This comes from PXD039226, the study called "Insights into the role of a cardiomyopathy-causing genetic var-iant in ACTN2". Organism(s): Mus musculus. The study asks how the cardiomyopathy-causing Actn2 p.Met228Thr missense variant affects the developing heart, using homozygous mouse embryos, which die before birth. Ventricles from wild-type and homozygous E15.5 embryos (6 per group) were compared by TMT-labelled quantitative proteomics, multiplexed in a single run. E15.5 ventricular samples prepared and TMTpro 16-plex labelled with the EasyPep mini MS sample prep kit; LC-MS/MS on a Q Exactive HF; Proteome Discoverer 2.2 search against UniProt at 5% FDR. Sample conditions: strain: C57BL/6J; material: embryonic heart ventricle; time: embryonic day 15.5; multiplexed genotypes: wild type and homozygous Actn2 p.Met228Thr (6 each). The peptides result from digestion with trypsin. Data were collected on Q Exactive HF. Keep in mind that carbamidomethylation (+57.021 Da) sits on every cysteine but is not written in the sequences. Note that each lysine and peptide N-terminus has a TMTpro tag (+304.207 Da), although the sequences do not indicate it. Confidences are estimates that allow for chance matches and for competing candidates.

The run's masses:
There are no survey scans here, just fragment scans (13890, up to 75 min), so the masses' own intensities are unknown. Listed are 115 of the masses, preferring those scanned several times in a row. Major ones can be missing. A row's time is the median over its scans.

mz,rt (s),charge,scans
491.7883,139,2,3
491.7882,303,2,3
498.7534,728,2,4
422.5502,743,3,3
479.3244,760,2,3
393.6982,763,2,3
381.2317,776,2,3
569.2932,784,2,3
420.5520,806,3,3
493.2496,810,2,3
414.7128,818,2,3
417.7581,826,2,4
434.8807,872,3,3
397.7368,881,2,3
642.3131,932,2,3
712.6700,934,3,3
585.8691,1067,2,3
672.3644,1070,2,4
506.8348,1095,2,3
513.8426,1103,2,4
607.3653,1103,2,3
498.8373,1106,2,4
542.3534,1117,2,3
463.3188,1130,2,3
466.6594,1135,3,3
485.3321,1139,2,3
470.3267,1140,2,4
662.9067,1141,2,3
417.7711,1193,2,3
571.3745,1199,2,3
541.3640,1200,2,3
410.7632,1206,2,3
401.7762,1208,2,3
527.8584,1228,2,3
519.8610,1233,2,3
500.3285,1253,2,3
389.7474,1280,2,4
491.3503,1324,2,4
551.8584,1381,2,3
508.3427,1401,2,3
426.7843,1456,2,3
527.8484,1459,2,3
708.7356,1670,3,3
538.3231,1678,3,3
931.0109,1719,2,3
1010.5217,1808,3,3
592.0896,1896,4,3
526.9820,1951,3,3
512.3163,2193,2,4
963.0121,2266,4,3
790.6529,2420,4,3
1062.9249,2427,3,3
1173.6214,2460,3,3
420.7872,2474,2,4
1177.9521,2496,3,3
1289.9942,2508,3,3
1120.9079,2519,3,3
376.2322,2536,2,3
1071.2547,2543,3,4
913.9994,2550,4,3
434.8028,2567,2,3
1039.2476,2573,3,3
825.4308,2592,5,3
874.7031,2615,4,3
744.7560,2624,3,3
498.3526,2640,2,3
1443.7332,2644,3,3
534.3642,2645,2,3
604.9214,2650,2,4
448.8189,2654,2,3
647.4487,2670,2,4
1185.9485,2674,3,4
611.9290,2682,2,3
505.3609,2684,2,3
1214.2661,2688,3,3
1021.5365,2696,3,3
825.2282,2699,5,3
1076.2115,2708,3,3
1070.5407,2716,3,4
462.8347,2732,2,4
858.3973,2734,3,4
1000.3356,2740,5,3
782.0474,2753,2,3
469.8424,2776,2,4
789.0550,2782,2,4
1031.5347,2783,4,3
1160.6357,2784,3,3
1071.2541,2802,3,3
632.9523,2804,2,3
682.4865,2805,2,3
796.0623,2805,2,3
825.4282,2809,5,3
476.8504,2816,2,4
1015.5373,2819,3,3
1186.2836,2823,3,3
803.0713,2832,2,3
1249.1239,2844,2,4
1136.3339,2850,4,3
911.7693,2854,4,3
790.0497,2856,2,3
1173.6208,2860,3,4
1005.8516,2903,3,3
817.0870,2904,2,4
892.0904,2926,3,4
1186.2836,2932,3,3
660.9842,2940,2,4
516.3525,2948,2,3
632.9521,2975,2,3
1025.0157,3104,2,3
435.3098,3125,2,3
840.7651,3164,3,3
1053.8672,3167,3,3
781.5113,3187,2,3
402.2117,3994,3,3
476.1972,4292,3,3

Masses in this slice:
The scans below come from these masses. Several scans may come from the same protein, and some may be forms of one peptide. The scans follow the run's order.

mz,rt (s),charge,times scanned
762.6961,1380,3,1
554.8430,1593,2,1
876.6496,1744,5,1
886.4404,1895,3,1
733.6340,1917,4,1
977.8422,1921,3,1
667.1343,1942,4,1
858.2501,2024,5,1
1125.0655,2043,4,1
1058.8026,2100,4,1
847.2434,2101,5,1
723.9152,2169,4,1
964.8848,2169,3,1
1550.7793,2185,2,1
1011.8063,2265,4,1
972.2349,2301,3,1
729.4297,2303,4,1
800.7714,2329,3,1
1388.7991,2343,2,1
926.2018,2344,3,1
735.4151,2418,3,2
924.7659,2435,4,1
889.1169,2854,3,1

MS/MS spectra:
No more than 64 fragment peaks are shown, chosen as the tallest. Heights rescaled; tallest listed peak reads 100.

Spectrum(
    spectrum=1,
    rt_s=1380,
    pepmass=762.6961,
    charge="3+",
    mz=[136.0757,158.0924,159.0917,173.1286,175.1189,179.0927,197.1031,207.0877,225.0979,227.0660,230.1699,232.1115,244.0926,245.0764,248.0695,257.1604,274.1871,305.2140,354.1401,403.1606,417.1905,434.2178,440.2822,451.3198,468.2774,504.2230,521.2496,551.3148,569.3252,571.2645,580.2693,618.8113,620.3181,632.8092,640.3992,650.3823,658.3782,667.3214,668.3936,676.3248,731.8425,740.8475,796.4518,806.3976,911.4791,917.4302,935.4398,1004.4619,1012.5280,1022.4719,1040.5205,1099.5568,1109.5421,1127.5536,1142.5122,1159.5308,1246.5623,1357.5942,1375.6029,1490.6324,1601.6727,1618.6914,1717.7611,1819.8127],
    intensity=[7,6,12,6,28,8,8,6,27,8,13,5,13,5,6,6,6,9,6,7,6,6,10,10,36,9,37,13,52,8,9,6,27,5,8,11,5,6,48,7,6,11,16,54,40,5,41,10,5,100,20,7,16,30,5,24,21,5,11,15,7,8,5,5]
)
Identified fragments: 175.1189 (y(1) +R), 274.1871 (y(2) +V), 434.2178 (y(3) +C), 521.2496 (y(4) +S), 620.3181 (y(5) +V), 806.3976 (y(6) +W), 935.4398 (y(7) +E), 1022.4719 (y(8) +S), 1159.5308 (y(9) +H), 580.2693 (y(9)++), 1246.5623 (y(10) +S), 1375.6029 (y(11) +E), 1490.6324 (y(12) +D), 1618.6914 (y(13) +Q), 1717.7611 (y(14) +V), 468.2774 (b(1) +Y), 569.3252 (b(2) +T), 668.3936 (b(3) +V), 796.4518 (b(4) +Q), 911.4791 (b(5) +D), 1040.5205 (b(6) +E), 1127.5536 (b(7) +S), 632.8092 (b(8)++ +H), 676.3248 (b(9)++ +S), 740.8475 (b(10)++ +E), 158.0924 (y(1)-NH3), 257.1604 (y(2)-NH3), 417.1905 (y(3)-NH3), 504.2230 (y(4)-NH3), 917.4302 (y(7)-H2O), 1004.4619 (y(8)-H2O), 1142.5122 (y(9)-NH3), 571.2645 (y(9)-H2O++), 1357.5942 (y(11)-H2O), 1601.6727 (y(13)-NH3), 551.3148 (b(2)-H2O), 650.3823 (b(3)-H2O), 1109.5421 (b(7)-H2O), 667.3214 (b(9)-H2O++), 731.8425 (b(10)-H2O++), 440.2822 (a(1)), 640.3992 (a(3)), 1012.5280 (a(6)), 1099.5568 (a(7)), 197.1031 (internal-SH-CO), 207.0877 (internal-SH-H2O), 225.0979 (internal-SH), 227.0660 (internal-DE-H2O), 244.0926 (internal-QD), 245.0764 (internal-DE), 248.0695 (internal-SC), 354.1401 (internal-ESH), 403.1606 (internal-SEW), 136.0757 (Y immonium), 159.0917 (W immonium), 305.2140 (whole tag)
Possible sequences:
* YTVQDESHSEWVSCVR (99%)
Source protein: Small ribosomal subunit protein RACK1 (Rack1, P68040)

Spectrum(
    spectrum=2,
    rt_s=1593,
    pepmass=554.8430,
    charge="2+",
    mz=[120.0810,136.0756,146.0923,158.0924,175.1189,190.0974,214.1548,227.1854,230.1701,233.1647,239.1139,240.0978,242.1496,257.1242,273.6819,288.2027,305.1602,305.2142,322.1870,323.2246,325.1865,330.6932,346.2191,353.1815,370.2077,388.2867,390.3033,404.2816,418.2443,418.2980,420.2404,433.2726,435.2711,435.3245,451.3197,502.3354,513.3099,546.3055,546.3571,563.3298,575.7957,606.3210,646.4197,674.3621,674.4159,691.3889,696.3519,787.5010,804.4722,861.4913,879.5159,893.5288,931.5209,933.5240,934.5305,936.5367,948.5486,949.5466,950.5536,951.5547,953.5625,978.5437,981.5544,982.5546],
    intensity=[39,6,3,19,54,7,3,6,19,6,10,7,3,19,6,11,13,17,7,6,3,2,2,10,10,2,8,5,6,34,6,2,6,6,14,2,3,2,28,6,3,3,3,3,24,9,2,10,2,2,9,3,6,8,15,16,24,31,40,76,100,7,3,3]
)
Identified fragments: 175.1189 (y(1) +R), 322.1870 (y(2) +F), 435.2711 (y(3) +L), 563.3298 (y(5) +AG), 691.3889 (y(6) +Q), 418.2980 (b(1) +L), 546.3571 (b(2) +Q), 674.4159 (b(4) +AG), 787.5010 (b(5) +L), 158.0924 (y(1)-NH3), 305.1602 (y(2)-NH3), 418.2443 (y(3)-NH3), 546.3055 (y(5)-NH3), 674.3621 (y(6)-NH3), 390.3033 (a(1)), 646.4197 (a(4)), 242.1496 (internal-AGL), 257.1242 (internal-QAG), 370.2077 (internal-QAGL), 120.0810 (F immonium), 305.2142 (whole tag)
Possible sequences:
* LQAGLFR (60%)
* LQALGFR (10%)
* other (30%)
The peaks leave doubt about the order of one residue pair.

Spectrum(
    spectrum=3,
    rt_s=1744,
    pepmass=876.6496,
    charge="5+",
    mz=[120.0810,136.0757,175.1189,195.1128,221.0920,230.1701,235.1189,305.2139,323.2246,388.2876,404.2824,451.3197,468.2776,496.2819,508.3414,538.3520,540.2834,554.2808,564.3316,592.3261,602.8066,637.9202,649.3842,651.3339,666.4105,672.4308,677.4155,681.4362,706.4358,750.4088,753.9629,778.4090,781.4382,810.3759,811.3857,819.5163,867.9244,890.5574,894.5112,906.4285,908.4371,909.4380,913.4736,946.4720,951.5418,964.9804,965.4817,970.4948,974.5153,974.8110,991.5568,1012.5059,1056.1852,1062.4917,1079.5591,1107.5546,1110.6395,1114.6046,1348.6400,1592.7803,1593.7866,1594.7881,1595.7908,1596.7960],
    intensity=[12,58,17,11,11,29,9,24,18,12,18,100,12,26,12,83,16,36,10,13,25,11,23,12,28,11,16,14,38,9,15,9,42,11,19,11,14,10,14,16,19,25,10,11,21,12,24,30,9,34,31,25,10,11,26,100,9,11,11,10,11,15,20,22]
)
Identified fragments: 451.3197 (y(1) +K), 538.3520 (y(2) +S), 666.4105 (y(3) +Q), 781.4382 (y(4) +D), 951.5418 (y(6) +GL), 1114.6046 (y(7) +Y), 468.2776 (b(1) +Y), 750.4088 (b(4) +GPQ), 913.4736 (b(5) +Y), 970.4948 (b(6) +G), 1107.5546 (b(7) +H), 554.2808 (b(7)++), 602.8066 (b(8)++ +P), 651.3339 (b(9)++ +P), 909.4380 (b(23)+++), 974.8110 (b(25)+++ +PV), 1012.5059 (b(26)+++ +L), 1056.1852 (b(27)+++ +M), 649.3842 (y(3)-NH3), 1079.5591 (a(7)), 195.1128 (internal-PP), 221.0920 (internal-YG), 235.1189 (internal-HP), 136.0757 (Y immonium), 305.2139 (whole tag)
Possible sequences:
* YGPQYGHPPPPPPPPDYGPHADSPVLMVYGLDQSK (99%)
Source protein: Heterogeneous nuclear ribonucleoprotein L (Hnrnpl, Q8R081)

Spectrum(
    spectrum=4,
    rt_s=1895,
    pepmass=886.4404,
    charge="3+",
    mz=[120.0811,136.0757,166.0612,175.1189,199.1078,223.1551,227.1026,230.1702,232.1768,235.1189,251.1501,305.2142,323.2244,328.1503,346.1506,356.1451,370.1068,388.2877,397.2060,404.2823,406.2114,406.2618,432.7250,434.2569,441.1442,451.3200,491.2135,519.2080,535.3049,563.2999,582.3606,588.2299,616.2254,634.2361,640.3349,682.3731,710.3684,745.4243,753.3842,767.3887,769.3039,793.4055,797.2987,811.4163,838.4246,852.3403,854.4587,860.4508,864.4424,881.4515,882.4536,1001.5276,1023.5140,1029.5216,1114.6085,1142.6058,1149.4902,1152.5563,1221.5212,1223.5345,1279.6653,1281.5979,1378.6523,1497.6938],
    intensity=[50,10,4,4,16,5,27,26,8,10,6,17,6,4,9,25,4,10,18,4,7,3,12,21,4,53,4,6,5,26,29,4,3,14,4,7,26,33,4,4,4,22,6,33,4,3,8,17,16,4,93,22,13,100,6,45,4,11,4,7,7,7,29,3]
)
Identified fragments: 451.3200 (y(1) +K), 582.3606 (y(2) +M), 745.4243 (y(3) +Y), 860.4508 (y(4) +D), 1023.5140 (y(5) +Y), 1152.5563 (y(6) +E), 1281.5979 (y(7) +E), 1378.6523 (y(8) +P), 434.2569 (b(1) +E), 563.2999 (b(2) +E), 710.3684 (b(3) +F), 811.4163 (b(4) +T), 882.4536 (b(5) +A), 1029.5216 (b(6) +F), 1142.6058 (b(7) +L), 1279.6653 (b(8) +H), 640.3349 (b(8)++), 753.3842 (b(10)++ +PE), 1497.6938 (y(9)-H2O), 793.4055 (b(4)-H2O), 864.4424 (b(5)-H2O), 406.2618 (a(1)), 535.3049 (a(2)), 682.3731 (a(3)), 854.4587 (a(5)), 1001.5276 (a(6)), 1114.6085 (a(7)), 199.1078 (internal-PE-CO), 223.1551 (internal-LH-CO), 227.1026 (internal-PE), 235.1189 (internal-HP), 251.1501 (internal-LH), 356.1451 (internal-PEE), 519.2080 (internal-PEEY), 634.2361 (internal-PEEYD), 797.2987 (internal-PEEYDY), 120.0811 (F immonium), 136.0757 (Y immonium), 305.2142 (whole tag)
Possible sequences:
* EEFTAFLHPEEYDYMK (99%)
Source protein: Calumenin (Calu, O35887)

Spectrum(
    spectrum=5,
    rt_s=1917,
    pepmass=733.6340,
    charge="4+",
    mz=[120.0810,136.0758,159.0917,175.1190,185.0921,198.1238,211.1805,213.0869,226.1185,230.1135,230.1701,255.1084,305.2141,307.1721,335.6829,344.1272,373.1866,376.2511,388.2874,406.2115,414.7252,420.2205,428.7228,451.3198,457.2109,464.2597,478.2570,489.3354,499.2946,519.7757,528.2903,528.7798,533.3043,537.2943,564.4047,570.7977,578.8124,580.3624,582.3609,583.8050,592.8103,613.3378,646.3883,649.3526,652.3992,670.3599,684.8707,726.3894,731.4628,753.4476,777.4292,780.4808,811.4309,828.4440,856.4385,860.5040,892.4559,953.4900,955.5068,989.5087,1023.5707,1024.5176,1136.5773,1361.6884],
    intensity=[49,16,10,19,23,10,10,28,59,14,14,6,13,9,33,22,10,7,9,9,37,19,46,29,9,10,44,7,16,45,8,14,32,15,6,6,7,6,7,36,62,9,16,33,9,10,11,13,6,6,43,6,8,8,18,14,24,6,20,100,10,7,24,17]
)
Identified fragments: 175.1190 (y(1) +R), 420.2205 (y(4) +SAS), 533.3043 (y(5) +L), 646.3883 (y(6) +I), 777.4292 (y(7) +M), 892.4559 (y(8) +D), 989.5087 (y(9) +P), 1136.5773 (y(10) +F), 1361.6884 (y(12) +PQ), 499.2946 (b(2) +GH), 613.3378 (b(3) +N), 307.1721 (b(3)++), 670.3599 (b(4) +G), 335.6829 (b(4)++), 856.4385 (b(5) +W), 428.7228 (b(5)++), 955.5068 (b(6) +V), 478.2570 (b(6)++), 528.7798 (b(7)++ +T), 592.8103 (b(8)++ +Q), 649.3526 (b(9)++ +I), 684.8707 (b(10)++ +A), 519.7757 (b(7)-H2O++), 583.8050 (b(8)-H2O++), 726.3894 (b(11)-H2O++), 828.4440 (a(5)), 185.0921 (internal-PD-CO), 198.1238 (internal-PQ-CO), 213.0869 (internal-PD), 226.1185 (internal-PQ), 230.1135 (internal-TQ), 344.1272 (internal-PDM), 373.1866 (internal-PQF), 457.2109 (internal-PDMI), 120.0810 (F immonium), 159.0917 (W immonium), 305.2141 (whole tag)
Possible sequences:
* GHNGWVTQIATTPQFPDMILSASR (99%)
Source protein: Small ribosomal subunit protein RACK1 (Rack1, P68040)

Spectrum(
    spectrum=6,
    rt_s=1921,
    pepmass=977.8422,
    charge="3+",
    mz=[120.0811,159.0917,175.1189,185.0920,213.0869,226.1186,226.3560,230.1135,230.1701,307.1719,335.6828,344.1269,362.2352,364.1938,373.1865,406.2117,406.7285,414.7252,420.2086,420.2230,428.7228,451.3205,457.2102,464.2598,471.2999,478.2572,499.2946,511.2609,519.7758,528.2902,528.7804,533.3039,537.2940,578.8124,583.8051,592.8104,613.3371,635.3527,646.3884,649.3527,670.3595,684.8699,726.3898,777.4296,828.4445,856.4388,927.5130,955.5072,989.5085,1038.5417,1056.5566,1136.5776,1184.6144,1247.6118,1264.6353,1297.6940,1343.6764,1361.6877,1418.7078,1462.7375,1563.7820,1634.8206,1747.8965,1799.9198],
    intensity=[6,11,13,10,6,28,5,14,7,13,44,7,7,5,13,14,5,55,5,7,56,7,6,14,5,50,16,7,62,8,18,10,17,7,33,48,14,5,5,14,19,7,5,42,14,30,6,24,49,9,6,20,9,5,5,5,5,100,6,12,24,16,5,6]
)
Same neutral mass as scan 5, at another charge and at about the same time. Recurring here: that scan's y(1), y(4), y(5), y(6), y(7), y(9), y(10) and y(12).
Identified fragments: 175.1189 (y(1) +R), 420.2230 (y(4) +SAS), 533.3039 (y(5) +L), 646.3884 (y(6) +I), 777.4296 (y(7) +M), 989.5085 (y(9) +PD), 1136.5776 (y(10) +F), 1264.6353 (y(11) +Q), 1361.6877 (y(12) +P), 1462.7375 (y(13) +T), 1563.7820 (y(14) +T), 1634.8206 (y(15) +A), 1747.8965 (y(16) +I), 1038.5417 (y(19)++ +VTQ), 362.2352 (b(1) +G), 499.2946 (b(2) +H), 613.3371 (b(3) +N), 307.1719 (b(3)++), 670.3595 (b(4) +G), 335.6828 (b(4)++), 856.4388 (b(5) +W), 428.7228 (b(5)++), 955.5072 (b(6) +V), 478.2572 (b(6)++), 1056.5566 (b(7) +T), 528.7804 (b(7)++), 1184.6144 (b(8) +Q), 592.8104 (b(8)++), 1297.6940 (b(9) +I), 649.3527 (b(9)++), 684.8699 (b(10)++ +A), 1247.6118 (y(11)-NH3), 1343.6764 (y(12)-H2O), 420.2086 (b(5)-NH3++), 519.7758 (b(7)-H2O++), 583.8051 (b(8)-H2O++), 726.3898 (b(11)-H2O++), 471.2999 (a(2)), 828.4445 (a(5)), 927.5130 (a(6)), 185.0920 (internal-PD-CO), 213.0869 (internal-PD), 226.1186 (internal-PQ), 230.1135 (internal-TQ), 344.1269 (internal-PDM), 373.1865 (internal-PQF), 457.2102 (internal-PDMI), 120.0811 (F immonium), 159.0917 (W immonium)
Possible sequences:
* GHNGWVTQIATTPQFPDMILSASR (99%)
Source protein: Small ribosomal subunit protein RACK1 (Rack1, P68040)

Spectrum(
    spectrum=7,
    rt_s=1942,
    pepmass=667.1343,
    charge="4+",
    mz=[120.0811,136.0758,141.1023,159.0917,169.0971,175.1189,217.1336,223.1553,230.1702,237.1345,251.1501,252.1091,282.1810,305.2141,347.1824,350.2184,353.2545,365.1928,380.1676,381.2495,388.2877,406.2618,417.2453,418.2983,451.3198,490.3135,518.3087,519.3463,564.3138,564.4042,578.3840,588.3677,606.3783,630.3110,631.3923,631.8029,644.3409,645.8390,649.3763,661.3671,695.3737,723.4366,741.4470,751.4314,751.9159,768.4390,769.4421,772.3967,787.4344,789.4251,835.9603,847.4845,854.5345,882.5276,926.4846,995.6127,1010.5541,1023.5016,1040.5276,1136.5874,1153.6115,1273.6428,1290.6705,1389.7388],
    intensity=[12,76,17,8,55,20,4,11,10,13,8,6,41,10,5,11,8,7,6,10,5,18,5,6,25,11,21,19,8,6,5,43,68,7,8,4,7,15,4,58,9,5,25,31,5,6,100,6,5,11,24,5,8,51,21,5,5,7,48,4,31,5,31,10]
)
Identified fragments: 175.1189 (y(1) +R), 417.2453 (y(3) +LE), 564.3138 (y(4) +F), 661.3671 (y(5) +P), 789.4251 (y(6) +Q), 926.4846 (y(7) +H), 1040.5276 (y(8) +N), 1153.6115 (y(9) +I), 1290.6705 (y(10) +H), 645.8390 (y(10)++), 1389.7388 (y(11) +V), 695.3737 (y(11)++), 751.9159 (y(12)++ +I), 787.4344 (y(13)++ +A), 835.9603 (y(14)++ +P), 406.2618 (b(1) +T), 519.3463 (b(2) +L), 606.3783 (b(3) +S), 769.4421 (b(4) +Y), 882.5276 (b(5) +L), 995.6127 (b(6) +L), 644.3409 (y(5)-NH3), 772.3967 (y(6)-NH3), 1023.5016 (y(8)-NH3), 1136.5874 (y(9)-NH3), 1273.6428 (y(10)-NH3), 588.3677 (b(3)-H2O), 751.4314 (b(4)-H2O), 578.3840 (a(3)), 741.4470 (a(4)), 854.5345 (a(5)), 141.1023 (internal-PA-CO), 169.0971 (internal-PA), 223.1553 (internal-HI-CO), 237.1345 (internal-VH), 251.1501 (internal-HI), 252.1091 (internal-NH), 282.1810 (internal-LPA), 350.2184 (internal-IVH), 365.1928 (internal-HIN), 380.1676 (internal-NHQ), 381.2495 (internal-PAIV), 518.3087 (internal-PAIVH), 631.3923 (internal-PAIVHI), 120.0811 (F immonium), 136.0758 (Y immonium), 305.2141 (whole tag)
Possible sequences:
* TLSYLLPAIVHINHQPFLER (99%)
Source protein: Probable ATP-dependent RNA helicase DDX5 (Ddx5, Q61656)

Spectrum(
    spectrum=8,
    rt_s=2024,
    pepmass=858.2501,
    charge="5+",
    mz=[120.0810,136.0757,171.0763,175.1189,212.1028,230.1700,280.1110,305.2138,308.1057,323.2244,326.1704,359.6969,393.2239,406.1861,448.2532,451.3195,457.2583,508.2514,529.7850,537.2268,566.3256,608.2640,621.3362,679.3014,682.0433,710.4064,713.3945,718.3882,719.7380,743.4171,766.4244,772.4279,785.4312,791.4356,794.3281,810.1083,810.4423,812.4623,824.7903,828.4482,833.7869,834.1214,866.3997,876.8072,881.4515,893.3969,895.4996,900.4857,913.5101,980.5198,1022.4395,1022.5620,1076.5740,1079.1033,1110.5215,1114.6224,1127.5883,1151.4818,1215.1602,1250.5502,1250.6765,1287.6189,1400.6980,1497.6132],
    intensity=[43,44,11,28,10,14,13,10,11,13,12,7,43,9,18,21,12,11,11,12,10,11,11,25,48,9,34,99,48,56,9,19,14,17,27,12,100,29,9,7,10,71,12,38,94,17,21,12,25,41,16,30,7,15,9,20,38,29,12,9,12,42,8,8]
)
Identified fragments: 175.1189 (y(1) +R), 393.2239 (y(3) +FA), 508.2514 (y(4) +D), 621.3362 (y(5) +L), 718.3882 (y(6) +P), 359.6969 (y(6)++), 881.4515 (y(7) +Y), 980.5198 (y(8) +V), 1127.5883 (y(9) +F), 1287.6189 (y(10) +C), 1400.6980 (y(11) +L), 1022.5620 (b(11)++), 682.0433 (b(11)+++), 1079.1033 (b(12)++ +L), 719.7380 (b(12)+++), 1114.6224 (b(13)++ +A), 743.4171 (b(13)+++), 772.4279 (b(14)+++ +S), 791.4356 (b(15)+++ +G), 1215.1602 (b(16)++ +G), 810.4423 (b(16)+++), 1250.6765 (b(17)++ +A), 834.1214 (b(17)+++), 876.8072 (b(19)+++ +AG), 900.4857 (b(20)+++ +A), 280.1110 (internal-CF-CO), 308.1057 (internal-CF), 326.1704 (internal-PLD), 120.0810 (F immonium), 136.0757 (Y immonium), 305.2138 (whole tag)
Possible sequences:
* HKQFWRYFAGNLASGGAAGATSLCFVYPLDFAR (99%)
Source protein: ADP/ATP translocase 1 (Slc25a4, P48962)

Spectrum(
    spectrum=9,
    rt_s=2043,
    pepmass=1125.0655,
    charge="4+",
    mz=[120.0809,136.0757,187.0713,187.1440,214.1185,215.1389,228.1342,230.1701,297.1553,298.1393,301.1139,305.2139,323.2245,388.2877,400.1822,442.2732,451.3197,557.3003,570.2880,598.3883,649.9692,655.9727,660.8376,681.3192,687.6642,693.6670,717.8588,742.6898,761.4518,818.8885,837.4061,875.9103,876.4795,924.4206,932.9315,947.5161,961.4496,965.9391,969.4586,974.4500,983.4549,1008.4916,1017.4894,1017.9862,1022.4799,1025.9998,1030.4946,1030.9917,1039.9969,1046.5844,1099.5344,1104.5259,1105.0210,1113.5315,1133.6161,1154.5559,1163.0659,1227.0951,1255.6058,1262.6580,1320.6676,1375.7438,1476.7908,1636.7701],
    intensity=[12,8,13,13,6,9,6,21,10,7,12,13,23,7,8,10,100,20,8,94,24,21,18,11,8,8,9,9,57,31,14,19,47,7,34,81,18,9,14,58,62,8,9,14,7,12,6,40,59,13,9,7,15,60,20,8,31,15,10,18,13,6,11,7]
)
Identified fragments: nothing assigned
Possible sequences: no confident match

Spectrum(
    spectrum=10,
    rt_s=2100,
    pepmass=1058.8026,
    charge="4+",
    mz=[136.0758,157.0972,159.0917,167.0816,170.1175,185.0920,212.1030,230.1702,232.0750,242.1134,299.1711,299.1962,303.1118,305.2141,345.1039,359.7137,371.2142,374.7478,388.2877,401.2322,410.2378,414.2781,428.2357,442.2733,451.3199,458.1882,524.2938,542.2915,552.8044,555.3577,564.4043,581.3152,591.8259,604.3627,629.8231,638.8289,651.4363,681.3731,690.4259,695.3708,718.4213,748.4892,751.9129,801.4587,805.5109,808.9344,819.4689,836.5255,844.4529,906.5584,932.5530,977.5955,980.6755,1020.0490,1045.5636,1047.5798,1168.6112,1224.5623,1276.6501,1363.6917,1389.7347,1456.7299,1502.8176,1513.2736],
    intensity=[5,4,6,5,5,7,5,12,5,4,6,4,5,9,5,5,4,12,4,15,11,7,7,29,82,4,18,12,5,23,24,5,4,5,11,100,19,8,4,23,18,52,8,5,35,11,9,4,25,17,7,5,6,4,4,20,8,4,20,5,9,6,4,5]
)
Identified fragments: 451.3199 (y(1) +K), 564.4043 (y(2) +I), 651.4363 (y(3) +S), 748.4892 (y(4) +P), 374.7478 (y(4)++), 805.5109 (y(5) +G), 906.5584 (y(6) +T), 977.5955 (y(7) +A), 442.2733 (b(1) +H), 555.3577 (b(2) +L), 718.4213 (b(3) +Y), 359.7137 (b(3)++), 819.4689 (b(4) +T), 410.2378 (b(4)++), 932.5530 (b(5) +L), 1047.5798 (b(6) +D), 524.2938 (b(6)++), 552.8044 (b(7)++ +G), 581.3152 (b(8)++ +G), 1276.6501 (b(9) +D), 638.8289 (b(9)++), 1389.7347 (b(10) +I), 695.3708 (b(10)++), 1502.8176 (b(11) +I), 751.9129 (b(11)++), 808.9344 (b(12)++ +N), 844.4529 (b(13)++ +A), 801.4587 (b(4)-H2O), 401.2322 (b(4)-H2O++), 629.8231 (b(9)-H2O++), 414.2781 (a(1)), 690.4259 (a(3)), 157.0972 (internal-SP-CO), 167.0816 (internal-SP-H2O), 185.0920 (internal-SP), 212.1030 (internal-PN), 232.0750 (internal-CA), 242.1134 (internal-GPS), 299.1711 (internal-INA), 303.1118 (internal-CAA), 345.1039 (internal-DGGD), 136.0758 (Y immonium), 159.0917 (W immonium), 305.2141 (whole tag)
Possible sequences:
* HLYTLDGGDIINALCFSPNRYWLCAATGPSIK (99%)
Source protein: Small ribosomal subunit protein RACK1 (Rack1, P68040)

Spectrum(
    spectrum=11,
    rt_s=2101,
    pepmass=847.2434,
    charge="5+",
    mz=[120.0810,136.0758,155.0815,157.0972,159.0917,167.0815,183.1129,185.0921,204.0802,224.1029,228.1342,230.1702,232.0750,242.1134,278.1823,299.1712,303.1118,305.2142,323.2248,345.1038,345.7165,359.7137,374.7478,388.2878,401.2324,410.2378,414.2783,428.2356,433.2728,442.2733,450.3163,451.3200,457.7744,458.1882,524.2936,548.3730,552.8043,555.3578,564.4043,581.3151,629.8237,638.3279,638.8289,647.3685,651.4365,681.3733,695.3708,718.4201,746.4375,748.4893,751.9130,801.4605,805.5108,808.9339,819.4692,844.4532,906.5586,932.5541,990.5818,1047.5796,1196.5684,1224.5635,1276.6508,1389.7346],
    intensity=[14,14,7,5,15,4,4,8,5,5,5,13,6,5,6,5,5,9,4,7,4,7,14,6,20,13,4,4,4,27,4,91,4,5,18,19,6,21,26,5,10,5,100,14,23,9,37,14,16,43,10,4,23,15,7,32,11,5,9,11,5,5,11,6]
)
Same neutral mass as scan 10, in a different charge state and at about the same time. Shared peaks include scan 10's b(13)++, y(1), y(2), y(3), y(4), y(4)++, y(5) and y(6).
Identified fragments: 451.3200 (y(1) +K), 564.4043 (y(2) +I), 651.4365 (y(3) +S), 748.4893 (y(4) +P), 374.7478 (y(4)++), 805.5108 (y(5) +G), 906.5586 (y(6) +T), 442.2733 (b(1) +H), 555.3578 (b(2) +L), 278.1823 (b(2)++), 718.4201 (b(3) +Y), 359.7137 (b(3)++), 819.4692 (b(4) +T), 410.2378 (b(4)++), 932.5541 (b(5) +L), 1047.5796 (b(6) +D), 524.2936 (b(6)++), 552.8043 (b(7)++ +G), 581.3151 (b(8)++ +G), 1276.6508 (b(9) +D), 638.8289 (b(9)++), 1389.7346 (b(10) +I), 695.3708 (b(10)++), 751.9130 (b(11)++ +I), 808.9339 (b(12)++ +N), 844.4532 (b(13)++ +A), 801.4605 (b(4)-H2O), 401.2324 (b(4)-H2O++), 457.7744 (b(5)-H2O++), 629.8237 (b(9)-H2O++), 414.2783 (a(1)), 155.0815 (internal-GP), 157.0972 (internal-SP-CO), 167.0815 (internal-SP-H2O), 185.0921 (internal-SP), 204.0802 (internal-CA-CO), 224.1029 (internal-GPS-H2O), 228.1342 (internal-IN), 232.0750 (internal-CA), 242.1134 (internal-GPS), 299.1712 (internal-INA), 303.1118 (internal-CAA), 345.1038 (internal-DGGD), 120.0810 (F immonium), 136.0758 (Y immonium), 159.0917 (W immonium), 305.2142 (whole tag)
Possible sequences:
* HLYTLDGGDIINALCFSPNRYWLCAATGPSIK (99%)
Source protein: Small ribosomal subunit protein RACK1 (Rack1, P68040)

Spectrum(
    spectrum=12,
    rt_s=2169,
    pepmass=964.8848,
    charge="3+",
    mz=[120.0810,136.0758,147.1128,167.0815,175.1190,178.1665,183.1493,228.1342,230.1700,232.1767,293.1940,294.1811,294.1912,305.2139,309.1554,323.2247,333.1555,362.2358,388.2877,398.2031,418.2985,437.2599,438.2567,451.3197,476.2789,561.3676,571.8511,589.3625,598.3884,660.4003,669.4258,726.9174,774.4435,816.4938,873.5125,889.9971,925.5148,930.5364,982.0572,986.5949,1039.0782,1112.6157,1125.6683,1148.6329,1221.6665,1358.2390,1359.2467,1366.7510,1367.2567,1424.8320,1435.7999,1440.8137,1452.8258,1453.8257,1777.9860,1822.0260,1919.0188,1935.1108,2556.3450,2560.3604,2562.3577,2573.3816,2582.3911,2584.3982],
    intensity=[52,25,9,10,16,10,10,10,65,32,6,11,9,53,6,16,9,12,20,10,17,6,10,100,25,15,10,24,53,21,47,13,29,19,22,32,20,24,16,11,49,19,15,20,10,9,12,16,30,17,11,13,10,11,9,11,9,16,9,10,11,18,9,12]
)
Identified fragments: 451.3197 (y(1) +K), 598.3884 (y(2) +F), 669.4258 (y(3) +A), 816.4938 (y(4) +F), 930.5364 (y(5) +N), 1440.8137 (y(10)), 362.2358 (b(1) +G), 476.2789 (b(2) +N), 589.3625 (b(3) +L), 660.4003 (b(4) +A), 774.4435 (b(5) +N), 873.5125 (b(6) +V), 986.5949 (b(7) +I), 571.8511 (b(8)++ +R), 1452.8258 (b(10) +YF), 726.9174 (b(10)++), 889.9971 (b(13)++ +PTQ), 925.5148 (b(14)++ +A), 982.0572 (b(15)++ +L), 1039.0782 (b(16)++ +N), 1112.6157 (b(17)++ +F), 1221.6665 (b(19)++ +AF), 1125.6683 (b(8)-NH3), 1435.7999 (b(10)-NH3), 561.3676 (a(3)), 1424.8320 (a(10)), 228.1342 (internal-NL), 333.1555 (internal-NFA), 398.2031 (internal-PTQA), 120.0810 (F immonium), 136.0758 (Y immonium), 305.2139 (whole tag), 1453.8257 (b(10) isotope)
Possible sequences:
* GNLANVIRYFPTQALNFAFK (99%)
Source protein: ADP/ATP translocase 1 (Slc25a4, P48962) (or a close relative)

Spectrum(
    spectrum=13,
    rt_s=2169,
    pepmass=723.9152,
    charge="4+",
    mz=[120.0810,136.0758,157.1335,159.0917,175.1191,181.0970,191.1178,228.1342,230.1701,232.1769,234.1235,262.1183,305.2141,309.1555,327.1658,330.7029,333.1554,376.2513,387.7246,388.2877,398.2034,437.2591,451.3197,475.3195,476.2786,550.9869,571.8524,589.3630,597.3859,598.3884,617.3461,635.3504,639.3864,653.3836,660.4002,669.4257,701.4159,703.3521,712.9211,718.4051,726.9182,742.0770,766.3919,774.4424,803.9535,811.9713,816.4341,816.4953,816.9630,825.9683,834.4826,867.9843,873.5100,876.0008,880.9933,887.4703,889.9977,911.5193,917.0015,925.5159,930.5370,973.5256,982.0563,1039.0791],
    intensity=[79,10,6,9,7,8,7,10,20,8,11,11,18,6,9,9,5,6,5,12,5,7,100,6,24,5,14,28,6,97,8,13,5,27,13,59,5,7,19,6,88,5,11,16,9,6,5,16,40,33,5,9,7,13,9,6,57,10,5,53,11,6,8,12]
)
The same neutral mass as scan 12, at another charge and at about the same time. Shared peaks include that scan's b(14)++, b(15)++, b(16)++, y(1), y(2), y(3), y(4) and y(5).
Identified fragments: 451.3197 (y(1) +K), 598.3884 (y(2) +F), 669.4257 (y(3) +A), 816.4953 (y(4) +F), 930.5370 (y(5) +N), 476.2786 (b(2) +GN), 589.3630 (b(3) +L), 660.4002 (b(4) +A), 774.4424 (b(5) +N), 873.5100 (b(6) +V), 571.8524 (b(8)++ +IR), 653.3836 (b(9)++ +Y), 726.9182 (b(10)++ +F), 825.9683 (b(12)++ +PT), 889.9977 (b(13)++ +Q), 925.5159 (b(14)++ +A), 982.0563 (b(15)++ +L), 1039.0791 (b(16)++ +N), 718.4051 (b(10)-NH3++), 816.9630 (b(12)-H2O++), 880.9933 (b(13)-H2O++), 917.0015 (b(14)-NH3++), 228.1342 (internal-NL), 234.1235 (internal-NF-CO), 262.1183 (internal-NF), 309.1555 (internal-PTQ-H2O), 327.1658 (internal-PTQ), 333.1554 (internal-NFA), 398.2034 (internal-PTQA), 120.0810 (F immonium), 136.0758 (Y immonium), 305.2141 (whole tag)
Possible sequences:
* GNLANVIRYFPTQALNFAFK (99%)
Source protein: ADP/ATP translocase 1 (Slc25a4, P48962) (or a close relative)

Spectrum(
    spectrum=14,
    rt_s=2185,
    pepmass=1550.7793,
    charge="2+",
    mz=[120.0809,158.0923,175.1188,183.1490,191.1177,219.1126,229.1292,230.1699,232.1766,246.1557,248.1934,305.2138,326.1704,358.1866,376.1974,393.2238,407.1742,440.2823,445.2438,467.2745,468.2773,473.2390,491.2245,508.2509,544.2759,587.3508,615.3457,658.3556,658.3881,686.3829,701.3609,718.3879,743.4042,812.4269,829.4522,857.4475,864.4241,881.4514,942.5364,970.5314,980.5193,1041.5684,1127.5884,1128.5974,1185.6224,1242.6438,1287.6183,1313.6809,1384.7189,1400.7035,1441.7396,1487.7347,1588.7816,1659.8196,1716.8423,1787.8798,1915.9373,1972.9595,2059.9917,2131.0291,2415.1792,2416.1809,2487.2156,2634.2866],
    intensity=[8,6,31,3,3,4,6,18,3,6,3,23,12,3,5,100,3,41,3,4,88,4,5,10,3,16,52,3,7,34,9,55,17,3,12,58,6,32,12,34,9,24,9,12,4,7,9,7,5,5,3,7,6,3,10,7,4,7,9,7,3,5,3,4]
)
Against scan 8, this peptide measures about 1186.67 Da lighter. Shared peaks include that scan's y(3), y(4), y(6), y(7), y(8), y(9), y(10) and y(11).
Identified fragments: 175.1188 (y(1) +R), 246.1557 (y(2) +A), 393.2238 (y(3) +F), 508.2509 (y(4) +D), 718.3879 (y(6) +PL), 881.4514 (y(7) +Y), 980.5193 (y(8) +V), 1127.5884 (y(9) +F), 1287.6183 (y(10) +C), 1400.7035 (y(11) +L), 1487.7347 (y(12) +S), 1588.7816 (y(13) +T), 1659.8196 (y(14) +A), 1716.8423 (y(15) +G), 1787.8798 (y(16) +A), 1915.9373 (y(18) +GA), 1972.9595 (y(19) +G), 2059.9917 (y(20) +S), 2131.0291 (y(21) +A), 2415.1792 (y(24) +GNL), 468.2773 (b(1) +Y), 615.3457 (b(2) +F), 686.3829 (b(3) +A), 743.4042 (b(4) +G), 857.4475 (b(5) +N), 970.5314 (b(6) +L), 1041.5684 (b(7) +A), 1128.5974 (b(8) +S), 1185.6224 (b(9) +G), 1242.6438 (b(10) +G), 1313.6809 (b(11) +A), 1384.7189 (b(12) +A), 1441.7396 (b(13) +G), 158.0923 (y(1)-NH3), 229.1292 (y(2)-NH3), 376.1974 (y(3)-NH3), 491.2245 (y(4)-NH3), 701.3609 (y(6)-NH3), 864.4241 (y(7)-NH3), 440.2823 (a(1)), 587.3508 (a(2)), 658.3881 (a(3)), 829.4522 (a(5)), 942.5364 (a(6)), 191.1177 (internal-FA-CO), 219.1126 (internal-FA), 326.1704 (internal-PLD), 407.1742 (internal-CFV), 473.2390 (internal-PLDF), 544.2759 (internal-PLDFA), 120.0809 (F immonium), 305.2138 (whole tag), 2416.1809 (y(24) isotope)
Possible sequences:
* YFAGNLASGGAAGATSLCFVYPLDFAR (99%)
Source protein: ADP/ATP translocase 1 (Slc25a4, P48962) (or a close relative)

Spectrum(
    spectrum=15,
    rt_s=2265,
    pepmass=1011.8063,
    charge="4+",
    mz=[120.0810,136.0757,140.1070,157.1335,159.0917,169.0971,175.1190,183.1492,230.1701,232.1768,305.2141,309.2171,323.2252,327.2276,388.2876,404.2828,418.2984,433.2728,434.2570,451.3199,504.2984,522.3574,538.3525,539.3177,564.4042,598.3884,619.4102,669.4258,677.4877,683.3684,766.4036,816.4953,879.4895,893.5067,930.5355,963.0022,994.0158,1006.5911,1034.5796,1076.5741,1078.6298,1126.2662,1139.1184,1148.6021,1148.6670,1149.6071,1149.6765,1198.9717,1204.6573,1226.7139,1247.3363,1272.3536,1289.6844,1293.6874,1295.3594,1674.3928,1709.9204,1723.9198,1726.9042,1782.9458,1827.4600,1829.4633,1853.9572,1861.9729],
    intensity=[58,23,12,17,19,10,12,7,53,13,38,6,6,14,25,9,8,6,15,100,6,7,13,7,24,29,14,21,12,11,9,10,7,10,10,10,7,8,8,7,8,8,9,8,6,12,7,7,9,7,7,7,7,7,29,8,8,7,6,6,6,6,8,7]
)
Identified fragments: 451.3199 (y(1) +K), 598.3884 (y(2) +F), 669.4258 (y(3) +A), 816.4953 (y(4) +F), 930.5355 (y(5) +N), 434.2570 (b(1) +E), 766.4036 (b(4) +QGF), 879.4895 (b(5) +L), 963.0022 (b(14)++), 1076.5741 (b(25)+++), 1293.6874 (b(19)-NH3++), 120.0810 (F immonium), 136.0757 (Y immonium), 159.0917 (W immonium), 305.2141 (whole tag)
Possible sequences:
* EQGFLSFWRGNLANVIRYFPTQALNFAFK as its M+1 isotope (90%)
Source protein: ADP/ATP translocase 1 (Slc25a4, P48962)

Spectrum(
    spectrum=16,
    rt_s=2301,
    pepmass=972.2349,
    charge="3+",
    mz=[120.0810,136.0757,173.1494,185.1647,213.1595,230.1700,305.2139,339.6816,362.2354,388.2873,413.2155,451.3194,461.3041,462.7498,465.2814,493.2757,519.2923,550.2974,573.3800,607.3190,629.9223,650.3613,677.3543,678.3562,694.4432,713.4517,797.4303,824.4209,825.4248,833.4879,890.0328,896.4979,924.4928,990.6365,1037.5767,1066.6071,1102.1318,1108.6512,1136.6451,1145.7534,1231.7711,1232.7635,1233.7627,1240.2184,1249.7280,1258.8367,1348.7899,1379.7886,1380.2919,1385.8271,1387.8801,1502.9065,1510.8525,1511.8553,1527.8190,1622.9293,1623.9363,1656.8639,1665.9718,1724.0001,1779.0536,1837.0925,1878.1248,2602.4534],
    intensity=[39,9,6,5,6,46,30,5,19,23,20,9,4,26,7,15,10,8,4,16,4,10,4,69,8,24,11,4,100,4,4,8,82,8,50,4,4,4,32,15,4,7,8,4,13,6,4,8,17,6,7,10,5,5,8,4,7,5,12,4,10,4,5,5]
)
Identified fragments: 713.4517 (y(3) +KYV), 1145.7534 (y(4) +K), 573.3800 (y(4)++), 1258.8367 (y(5) +I), 629.9223 (y(5)++), 1387.8801 (y(6) +E), 694.4432 (y(6)++), 1502.9065 (y(7) +D), 1665.9718 (y(8) +Y), 833.4879 (y(8)++), 1779.0536 (y(9) +L), 890.0328 (y(9)++), 1878.1248 (y(10) +V), 362.2354 (b(1) +G), 493.2757 (b(2) +M), 550.2974 (b(3) +G), 607.3190 (b(4) +G), 678.3562 (b(5) +A), 825.4248 (b(6) +F), 924.4928 (b(7) +V), 1037.5767 (b(8) +L), 1136.6451 (b(9) +V), 1249.7280 (b(10) +L), 1527.8190 (b(12) +YD), 1656.8639 (b(13) +E), 465.2814 (a(2)), 650.3613 (a(5)), 797.4303 (a(6)), 896.4979 (a(7)), 1108.6512 (a(9)), 185.1647 (internal-VL-CO), 213.1595 (internal-VL), 120.0810 (F immonium), 136.0757 (Y immonium), 305.2139 (whole tag)
Possible sequences:
* GMGGAFVLVLYDEIKKYV (99%)
Source protein: ADP/ATP translocase 1 (Slc25a4, P48962)

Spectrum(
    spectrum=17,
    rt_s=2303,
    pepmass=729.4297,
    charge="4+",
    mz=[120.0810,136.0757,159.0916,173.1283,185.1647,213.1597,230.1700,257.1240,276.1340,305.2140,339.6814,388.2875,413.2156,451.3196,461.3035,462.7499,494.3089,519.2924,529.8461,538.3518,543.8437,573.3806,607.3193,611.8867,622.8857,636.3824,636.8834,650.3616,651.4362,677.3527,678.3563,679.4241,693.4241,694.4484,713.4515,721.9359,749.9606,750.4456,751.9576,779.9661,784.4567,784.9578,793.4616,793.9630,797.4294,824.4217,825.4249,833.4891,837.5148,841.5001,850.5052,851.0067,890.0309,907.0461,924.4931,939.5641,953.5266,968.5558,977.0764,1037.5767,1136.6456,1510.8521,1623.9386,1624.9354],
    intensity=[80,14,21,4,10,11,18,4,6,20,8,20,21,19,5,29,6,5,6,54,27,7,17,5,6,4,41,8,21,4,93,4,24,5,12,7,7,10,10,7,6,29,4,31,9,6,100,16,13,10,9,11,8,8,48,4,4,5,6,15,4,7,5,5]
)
The same neutral mass as scan 16, at another charge and at about the same time. Recurring here: scan 16's b(7), b(8), b(9), y(3), y(4)++, y(6)++, y(8)++ and y(9)++.
Identified fragments: 713.4515 (y(3) +KYV), 573.3806 (y(4)++ +K), 694.4484 (y(6)++ +EI), 751.9576 (y(7)++ +D), 833.4891 (y(8)++ +Y), 890.0309 (y(9)++ +L), 939.5641 (y(10)++ +V), 607.3193 (b(4)), 678.3563 (b(5) +A), 825.4249 (b(6) +F), 924.4931 (b(7) +V), 1037.5767 (b(8) +L), 1136.6456 (b(9) +V), 650.3616 (a(5)), 797.4294 (a(6)), 185.1647 (internal-VL-CO), 213.1597 (internal-VL), 276.1340 (internal-GAF), 120.0810 (F immonium), 136.0757 (Y immonium), 305.2140 (whole tag)
Possible sequences:
* GMGGAFVLVLYDEIKKYV (99%)
Source protein: ADP/ATP translocase 1 (Slc25a4, P48962)

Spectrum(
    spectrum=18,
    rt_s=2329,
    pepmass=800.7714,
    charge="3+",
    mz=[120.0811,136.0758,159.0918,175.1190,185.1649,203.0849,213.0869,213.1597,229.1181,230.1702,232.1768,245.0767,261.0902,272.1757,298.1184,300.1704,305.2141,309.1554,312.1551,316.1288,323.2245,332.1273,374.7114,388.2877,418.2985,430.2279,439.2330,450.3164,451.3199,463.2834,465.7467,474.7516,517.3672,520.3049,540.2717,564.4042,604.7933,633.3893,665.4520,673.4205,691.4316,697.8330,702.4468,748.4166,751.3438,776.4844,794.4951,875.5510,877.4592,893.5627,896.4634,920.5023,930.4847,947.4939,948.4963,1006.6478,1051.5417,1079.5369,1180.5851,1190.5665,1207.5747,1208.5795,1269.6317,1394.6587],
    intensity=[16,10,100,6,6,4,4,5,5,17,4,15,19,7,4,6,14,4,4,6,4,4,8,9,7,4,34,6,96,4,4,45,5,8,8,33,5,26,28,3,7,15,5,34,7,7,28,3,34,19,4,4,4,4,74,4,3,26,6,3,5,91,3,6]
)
Identified fragments: 451.3199 (y(1) +K), 564.4042 (y(2) +L), 665.4520 (y(3) +T), 794.4951 (y(4) +E), 893.5627 (y(5) +V), 1006.6478 (y(6) +L), 463.2834 (b(2) +GT), 520.3049 (b(3) +G), 633.3893 (b(4) +L), 748.4166 (b(5) +D), 877.4592 (b(6) +E), 948.4963 (b(7) +A), 1079.5369 (b(8) +M), 1208.5795 (b(9) +E), 1394.6587 (b(10) +W), 776.4844 (y(4)-H2O), 875.5510 (y(5)-H2O), 930.4847 (b(7)-H2O), 1190.5665 (b(9)-H2O), 920.5023 (a(7)), 1051.5417 (a(8)), 1180.5851 (a(9)), 185.1649 (internal-LV-CO), 203.0849 (internal-AM), 213.1597 (internal-LV), 229.1181 (internal-LD), 245.0767 (internal-DE), 261.0902 (internal-ME), 272.1757 (internal-WL-CO), 298.1184 (internal-EW-H2O), 300.1704 (internal-WL), 316.1288 (internal-EW), 332.1273 (internal-EAM), 159.0918 (W immonium), 305.2141 (whole tag)
Possible sequences:
* GTGLDEAMEWLVETLK (99%)
Source protein: ADP-ribosylation factor-like protein 1 (Arl1, P61211)

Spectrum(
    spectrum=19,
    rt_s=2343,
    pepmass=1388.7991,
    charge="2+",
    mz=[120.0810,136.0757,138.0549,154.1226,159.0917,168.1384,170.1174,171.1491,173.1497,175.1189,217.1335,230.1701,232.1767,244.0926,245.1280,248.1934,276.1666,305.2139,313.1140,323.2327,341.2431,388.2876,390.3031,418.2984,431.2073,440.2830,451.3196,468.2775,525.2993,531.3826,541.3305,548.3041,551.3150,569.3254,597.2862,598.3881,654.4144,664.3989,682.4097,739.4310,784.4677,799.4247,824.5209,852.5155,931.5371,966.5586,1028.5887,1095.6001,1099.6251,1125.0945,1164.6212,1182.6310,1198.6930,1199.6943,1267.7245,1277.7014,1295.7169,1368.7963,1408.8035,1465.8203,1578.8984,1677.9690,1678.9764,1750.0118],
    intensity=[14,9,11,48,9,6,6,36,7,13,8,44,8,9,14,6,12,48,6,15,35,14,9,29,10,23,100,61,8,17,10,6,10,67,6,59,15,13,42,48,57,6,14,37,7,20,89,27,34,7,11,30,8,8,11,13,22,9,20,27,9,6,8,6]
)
Identified fragments: 451.3196 (y(1) +K), 598.3881 (y(2) +F), 784.4677 (y(3) +W), 931.5371 (y(4) +F), 1028.5887 (y(5) +P), 1099.6251 (y(6) +A), 1198.6930 (y(7) +V), 1368.7963 (y(9) +GI), 468.2775 (b(1) +Y), 569.3254 (b(2) +T), 682.4097 (b(3) +I), 739.4310 (b(4) +G), 852.5155 (b(5) +L), 966.5586 (b(6) +N), 1095.6001 (b(7) +E), 1182.6310 (b(8) +S), 1295.7169 (b(9) +L), 1408.8035 (b(10) +L), 1465.8203 (b(11) +G), 1578.8984 (b(12) +I), 1677.9690 (b(13) +V), 551.3150 (b(2)-H2O), 664.3989 (b(3)-H2O), 1164.6212 (b(8)-H2O), 1277.7014 (b(9)-H2O), 440.2830 (a(1)), 541.3305 (a(2)), 654.4144 (a(3)), 824.5209 (a(5)), 1267.7245 (a(9)), 217.1335 (internal-PF-CO), 244.0926 (internal-NE), 245.1280 (internal-PF), 431.2073 (internal-PFW), 120.0810 (F immonium), 136.0757 (Y immonium), 159.0917 (W immonium), 305.2139 (whole tag), 1199.6943 (y(7) isotope), 1678.9764 (b(13) isotope)
Possible sequences:
* YTIGLNESLLGIVAPFWFK (99%)
Source protein: Enoyl-CoA delta isomerase 1, mitochondrial (Eci1, P42125)

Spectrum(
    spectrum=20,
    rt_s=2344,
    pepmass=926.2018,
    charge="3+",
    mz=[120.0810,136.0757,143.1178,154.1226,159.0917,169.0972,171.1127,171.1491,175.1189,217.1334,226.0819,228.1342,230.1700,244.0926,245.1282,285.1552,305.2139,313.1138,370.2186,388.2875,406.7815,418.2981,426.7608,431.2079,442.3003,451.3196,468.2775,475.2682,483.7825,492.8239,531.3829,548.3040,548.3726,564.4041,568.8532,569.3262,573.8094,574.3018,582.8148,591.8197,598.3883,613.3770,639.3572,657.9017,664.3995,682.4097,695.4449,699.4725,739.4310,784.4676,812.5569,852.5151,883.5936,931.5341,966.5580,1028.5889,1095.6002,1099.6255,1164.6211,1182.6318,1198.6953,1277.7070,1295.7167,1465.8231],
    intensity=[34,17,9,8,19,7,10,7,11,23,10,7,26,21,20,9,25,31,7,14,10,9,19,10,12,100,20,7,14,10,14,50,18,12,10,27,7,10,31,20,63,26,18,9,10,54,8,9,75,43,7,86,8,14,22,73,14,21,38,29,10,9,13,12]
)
Same neutral mass as scan 19, at another charge and at about the same time. Recurring here: that scan's b(11), y(1), y(2), y(3), y(4), y(5), y(6) and y(7).
Identified fragments: 451.3196 (y(1) +K), 598.3883 (y(2) +F), 784.4676 (y(3) +W), 931.5341 (y(4) +F), 1028.5889 (y(5) +P), 1099.6255 (y(6) +A), 1198.6953 (y(7) +V), 468.2775 (b(1) +Y), 569.3262 (b(2) +T), 682.4097 (b(3) +I), 739.4310 (b(4) +G), 852.5151 (b(5) +L), 966.5580 (b(6) +N), 1095.6002 (b(7) +E), 1182.6318 (b(8) +S), 1295.7167 (b(9) +L), 1465.8231 (b(11) +LG), 664.3995 (b(3)-H2O), 1164.6211 (b(8)-H2O), 1277.7070 (b(9)-H2O), 143.1178 (internal-IG-CO), 169.0972 (internal-AP), 171.1127 (internal-IG), 217.1334 (internal-PF-CO), 226.0819 (internal-NE-H2O), 228.1342 (internal-LN), 244.0926 (internal-NE), 245.1282 (internal-PF), 285.1552 (internal-GLN), 431.2079 (internal-PFW), 120.0810 (F immonium), 136.0757 (Y immonium), 159.0917 (W immonium), 305.2139 (whole tag)
Possible sequences:
* YTIGLNESLLGIVAPFWFK (99%)
Source protein: Enoyl-CoA delta isomerase 1, mitochondrial (Eci1, P42125)

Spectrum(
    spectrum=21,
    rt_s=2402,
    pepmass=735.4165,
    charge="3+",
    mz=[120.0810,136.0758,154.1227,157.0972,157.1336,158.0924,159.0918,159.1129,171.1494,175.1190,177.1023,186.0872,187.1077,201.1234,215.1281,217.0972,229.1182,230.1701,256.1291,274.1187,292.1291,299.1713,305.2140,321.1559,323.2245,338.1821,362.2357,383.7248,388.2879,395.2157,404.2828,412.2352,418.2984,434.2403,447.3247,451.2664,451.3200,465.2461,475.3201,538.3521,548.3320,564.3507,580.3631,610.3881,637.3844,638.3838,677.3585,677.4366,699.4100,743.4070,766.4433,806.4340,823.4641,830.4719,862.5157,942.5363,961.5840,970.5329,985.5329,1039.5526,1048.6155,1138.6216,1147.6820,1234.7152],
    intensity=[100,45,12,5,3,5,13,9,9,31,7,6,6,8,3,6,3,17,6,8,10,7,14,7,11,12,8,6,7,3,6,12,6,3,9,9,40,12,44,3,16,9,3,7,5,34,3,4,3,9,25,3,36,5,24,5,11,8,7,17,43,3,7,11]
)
Identified fragments: 175.1190 (y(1) +R), 338.1821 (y(2) +Y), 451.2664 (y(3) +I), 564.3507 (y(4) +I), 677.4366 (y(5) +I), 862.5157 (y(7) +QG), 961.5840 (y(8) +V), 1048.6155 (y(9) +S), 1147.6820 (y(10) +V), 1234.7152 (y(11) +S), 362.2357 (b(1) +G), 475.3201 (b(2) +L), 638.3838 (b(3) +Y), 766.4433 (b(4) +Q), 823.4641 (b(5) +G), 970.5329 (b(6) +F), 158.0924 (y(1)-NH3), 321.1559 (y(2)-NH3), 434.2403 (y(3)-NH3), 806.4340 (b(5)-NH3), 1039.5526 (b(7)-H2O), 1138.6216 (b(8)-H2O), 447.3247 (a(2)), 610.3881 (a(3)), 942.5363 (a(6)), 159.1129 (internal-SV-CO), 186.0872 (internal-QG), 187.1077 (internal-SV), 292.1291 (internal-YQ), 299.1713 (internal-QGI), 120.0810 (F immonium), 136.0758 (Y immonium), 305.2140 (whole tag)
Possible sequences:
* GLYQGFSVSVQGIIIYR (99%)
Source protein: ADP/ATP translocase 1 (Slc25a4, P48962)

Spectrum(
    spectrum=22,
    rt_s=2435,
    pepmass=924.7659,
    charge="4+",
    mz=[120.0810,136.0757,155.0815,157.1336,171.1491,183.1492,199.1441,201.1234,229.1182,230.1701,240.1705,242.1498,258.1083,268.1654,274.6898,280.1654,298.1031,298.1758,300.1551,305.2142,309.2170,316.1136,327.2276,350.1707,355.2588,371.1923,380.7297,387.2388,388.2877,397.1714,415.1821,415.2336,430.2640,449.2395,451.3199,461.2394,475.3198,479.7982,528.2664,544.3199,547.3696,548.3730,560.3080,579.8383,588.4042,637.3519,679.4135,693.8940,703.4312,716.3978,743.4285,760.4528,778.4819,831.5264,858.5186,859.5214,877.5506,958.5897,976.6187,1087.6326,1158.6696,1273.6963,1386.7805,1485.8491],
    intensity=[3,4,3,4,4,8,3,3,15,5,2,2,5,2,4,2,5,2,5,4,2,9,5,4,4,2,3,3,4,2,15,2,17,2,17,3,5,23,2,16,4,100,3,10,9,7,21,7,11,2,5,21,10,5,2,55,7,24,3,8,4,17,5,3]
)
Identified fragments: 451.3199 (y(1) +K), 548.3730 (y(2) +P), 274.6898 (y(2)++), 679.4135 (y(3) +M), 778.4819 (y(4) +V), 877.5506 (y(5) +V), 976.6187 (y(6) +V), 475.3198 (b(2) +GL), 588.4042 (b(3) +I), 703.4312 (b(4) +D), 760.4528 (b(5) +G), 859.5214 (b(6) +V), 958.5897 (b(7) +V), 1087.6326 (b(8) +E), 1158.6696 (b(9) +A), 1273.6963 (b(10) +D), 1386.7805 (b(11) +L), 1485.8491 (b(12) +V), 831.5264 (a(6)), 155.0815 (internal-GP), 171.1491 (internal-VV-CO), 199.1441 (internal-VV), 201.1234 (internal-IS), 229.1182 (internal-ID), 242.1498 (internal-LQ), 258.1083 (internal-QE), 268.1654 (internal-GPI), 280.1654 (internal-PIS-H2O), 298.1031 (internal-EAD-H2O), 298.1758 (internal-PIS), 300.1551 (internal-VEA), 316.1136 (internal-EAD), 350.1707 (internal-SYV), 371.1923 (internal-LQE), 415.1821 (internal-VEAD), 415.2336 (internal-FGPI), 449.2395 (internal-SYVV), 461.2394 (internal-PISY), 560.3080 (internal-PISYV), 120.0810 (F immonium), 136.0757 (Y immonium), 305.2142 (whole tag)
Possible sequences:
* GLIDGVVEADLVEALQEFGPISYVVVMPK (99%)
Source protein: Heterogeneous nuclear ribonucleoprotein L (Hnrnpl, Q8R081)

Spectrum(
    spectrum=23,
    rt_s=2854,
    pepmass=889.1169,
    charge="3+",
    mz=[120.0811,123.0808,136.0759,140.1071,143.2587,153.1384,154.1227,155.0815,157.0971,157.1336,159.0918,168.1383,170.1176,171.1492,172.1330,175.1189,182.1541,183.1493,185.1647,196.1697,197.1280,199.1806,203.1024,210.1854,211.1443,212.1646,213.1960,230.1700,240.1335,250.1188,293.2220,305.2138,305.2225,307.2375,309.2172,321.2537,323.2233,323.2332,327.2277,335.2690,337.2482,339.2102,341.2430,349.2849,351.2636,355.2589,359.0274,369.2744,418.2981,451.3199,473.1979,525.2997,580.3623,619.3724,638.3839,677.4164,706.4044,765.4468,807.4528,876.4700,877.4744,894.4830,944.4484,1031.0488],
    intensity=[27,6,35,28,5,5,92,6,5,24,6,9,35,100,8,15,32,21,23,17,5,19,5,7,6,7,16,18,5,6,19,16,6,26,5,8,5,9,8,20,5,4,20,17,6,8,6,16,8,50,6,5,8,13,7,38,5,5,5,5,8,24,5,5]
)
Identified fragments: nothing assigned
Possible sequences: unidentified

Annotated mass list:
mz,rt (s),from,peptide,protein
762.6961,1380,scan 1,YTVQDESHSEWVSCVR,Rack1
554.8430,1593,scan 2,LQAGLFR (uncertain),-
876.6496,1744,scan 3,YGPQYGHPPPPPPPPDYGPHADSPVLMVYGLDQSK,Hnrnpl
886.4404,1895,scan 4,EEFTAFLHPEEYDYMK,Calu
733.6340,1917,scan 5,GHNGWVTQIATTPQFPDMILSASR,Rack1
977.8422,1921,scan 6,GHNGWVTQIATTPQFPDMILSASR,Rack1
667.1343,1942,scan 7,TLSYLLPAIVHINHQPFLER,Ddx5
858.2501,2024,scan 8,HKQFWRYFAGNLASGGAAGATSLCFVYPLDFAR,Slc25a4
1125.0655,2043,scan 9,unknown,-
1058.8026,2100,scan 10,HLYTLDGGDIINALCFSPNRYWLCAATGPSIK,Rack1
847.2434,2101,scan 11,HLYTLDGGDIINALCFSPNRYWLCAATGPSIK,Rack1
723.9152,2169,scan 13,GNLANVIRYFPTQALNFAFK,Slc25a4 (or a close relative)
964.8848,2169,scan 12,GNLANVIRYFPTQALNFAFK,Slc25a4 (or a close relative)
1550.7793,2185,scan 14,YFAGNLASGGAAGATSLCFVYPLDFAR,Slc25a4 (or a close relative)
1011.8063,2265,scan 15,EQGFLSFWRGNLANVIRYFPTQALNFAFK as its M+1 isotope,Slc25a4
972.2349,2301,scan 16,GMGGAFVLVLYDEIKKYV,Slc25a4
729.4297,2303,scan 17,GMGGAFVLVLYDEIKKYV,Slc25a4
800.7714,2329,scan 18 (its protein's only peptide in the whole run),GTGLDEAMEWLVETLK,Arl1 (rests on one peptide)
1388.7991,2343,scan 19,YTIGLNESLLGIVAPFWFK,Eci1
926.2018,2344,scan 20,YTIGLNESLLGIVAPFWFK,Eci1
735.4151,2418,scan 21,GLYQGFSVSVQGIIIYR,Slc25a4
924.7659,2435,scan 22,GLIDGVVEADLVEALQEFGPISYVVVMPK,Hnrnpl
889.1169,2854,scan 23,unknown,-

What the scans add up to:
- Scans 1, 5, 6, 10 and 11: 3 peptides of Small ribosomal subunit protein RACK1 (Rack1, P68040). These scans cover residues 13-36, 140-155 and 226-257 of its 317 residues.
- Scans 3 and 22: 2 peptides of Heterogeneous nuclear ribonucleoprotein L (Hnrnpl, Q8R081). These scans cover residues 105-133 and 356-390 of its 586 residues.
- Scans 8, 12, 13, 14, 15, 16, 17 and 21: 6 peptides of ADP/ATP translocase 1 (Slc25a4, P48962). These scans cover residues 64-92, 106-138, 172-188 and 281-298 of its 298 residues. 2 of the peptides could also come from a close relative.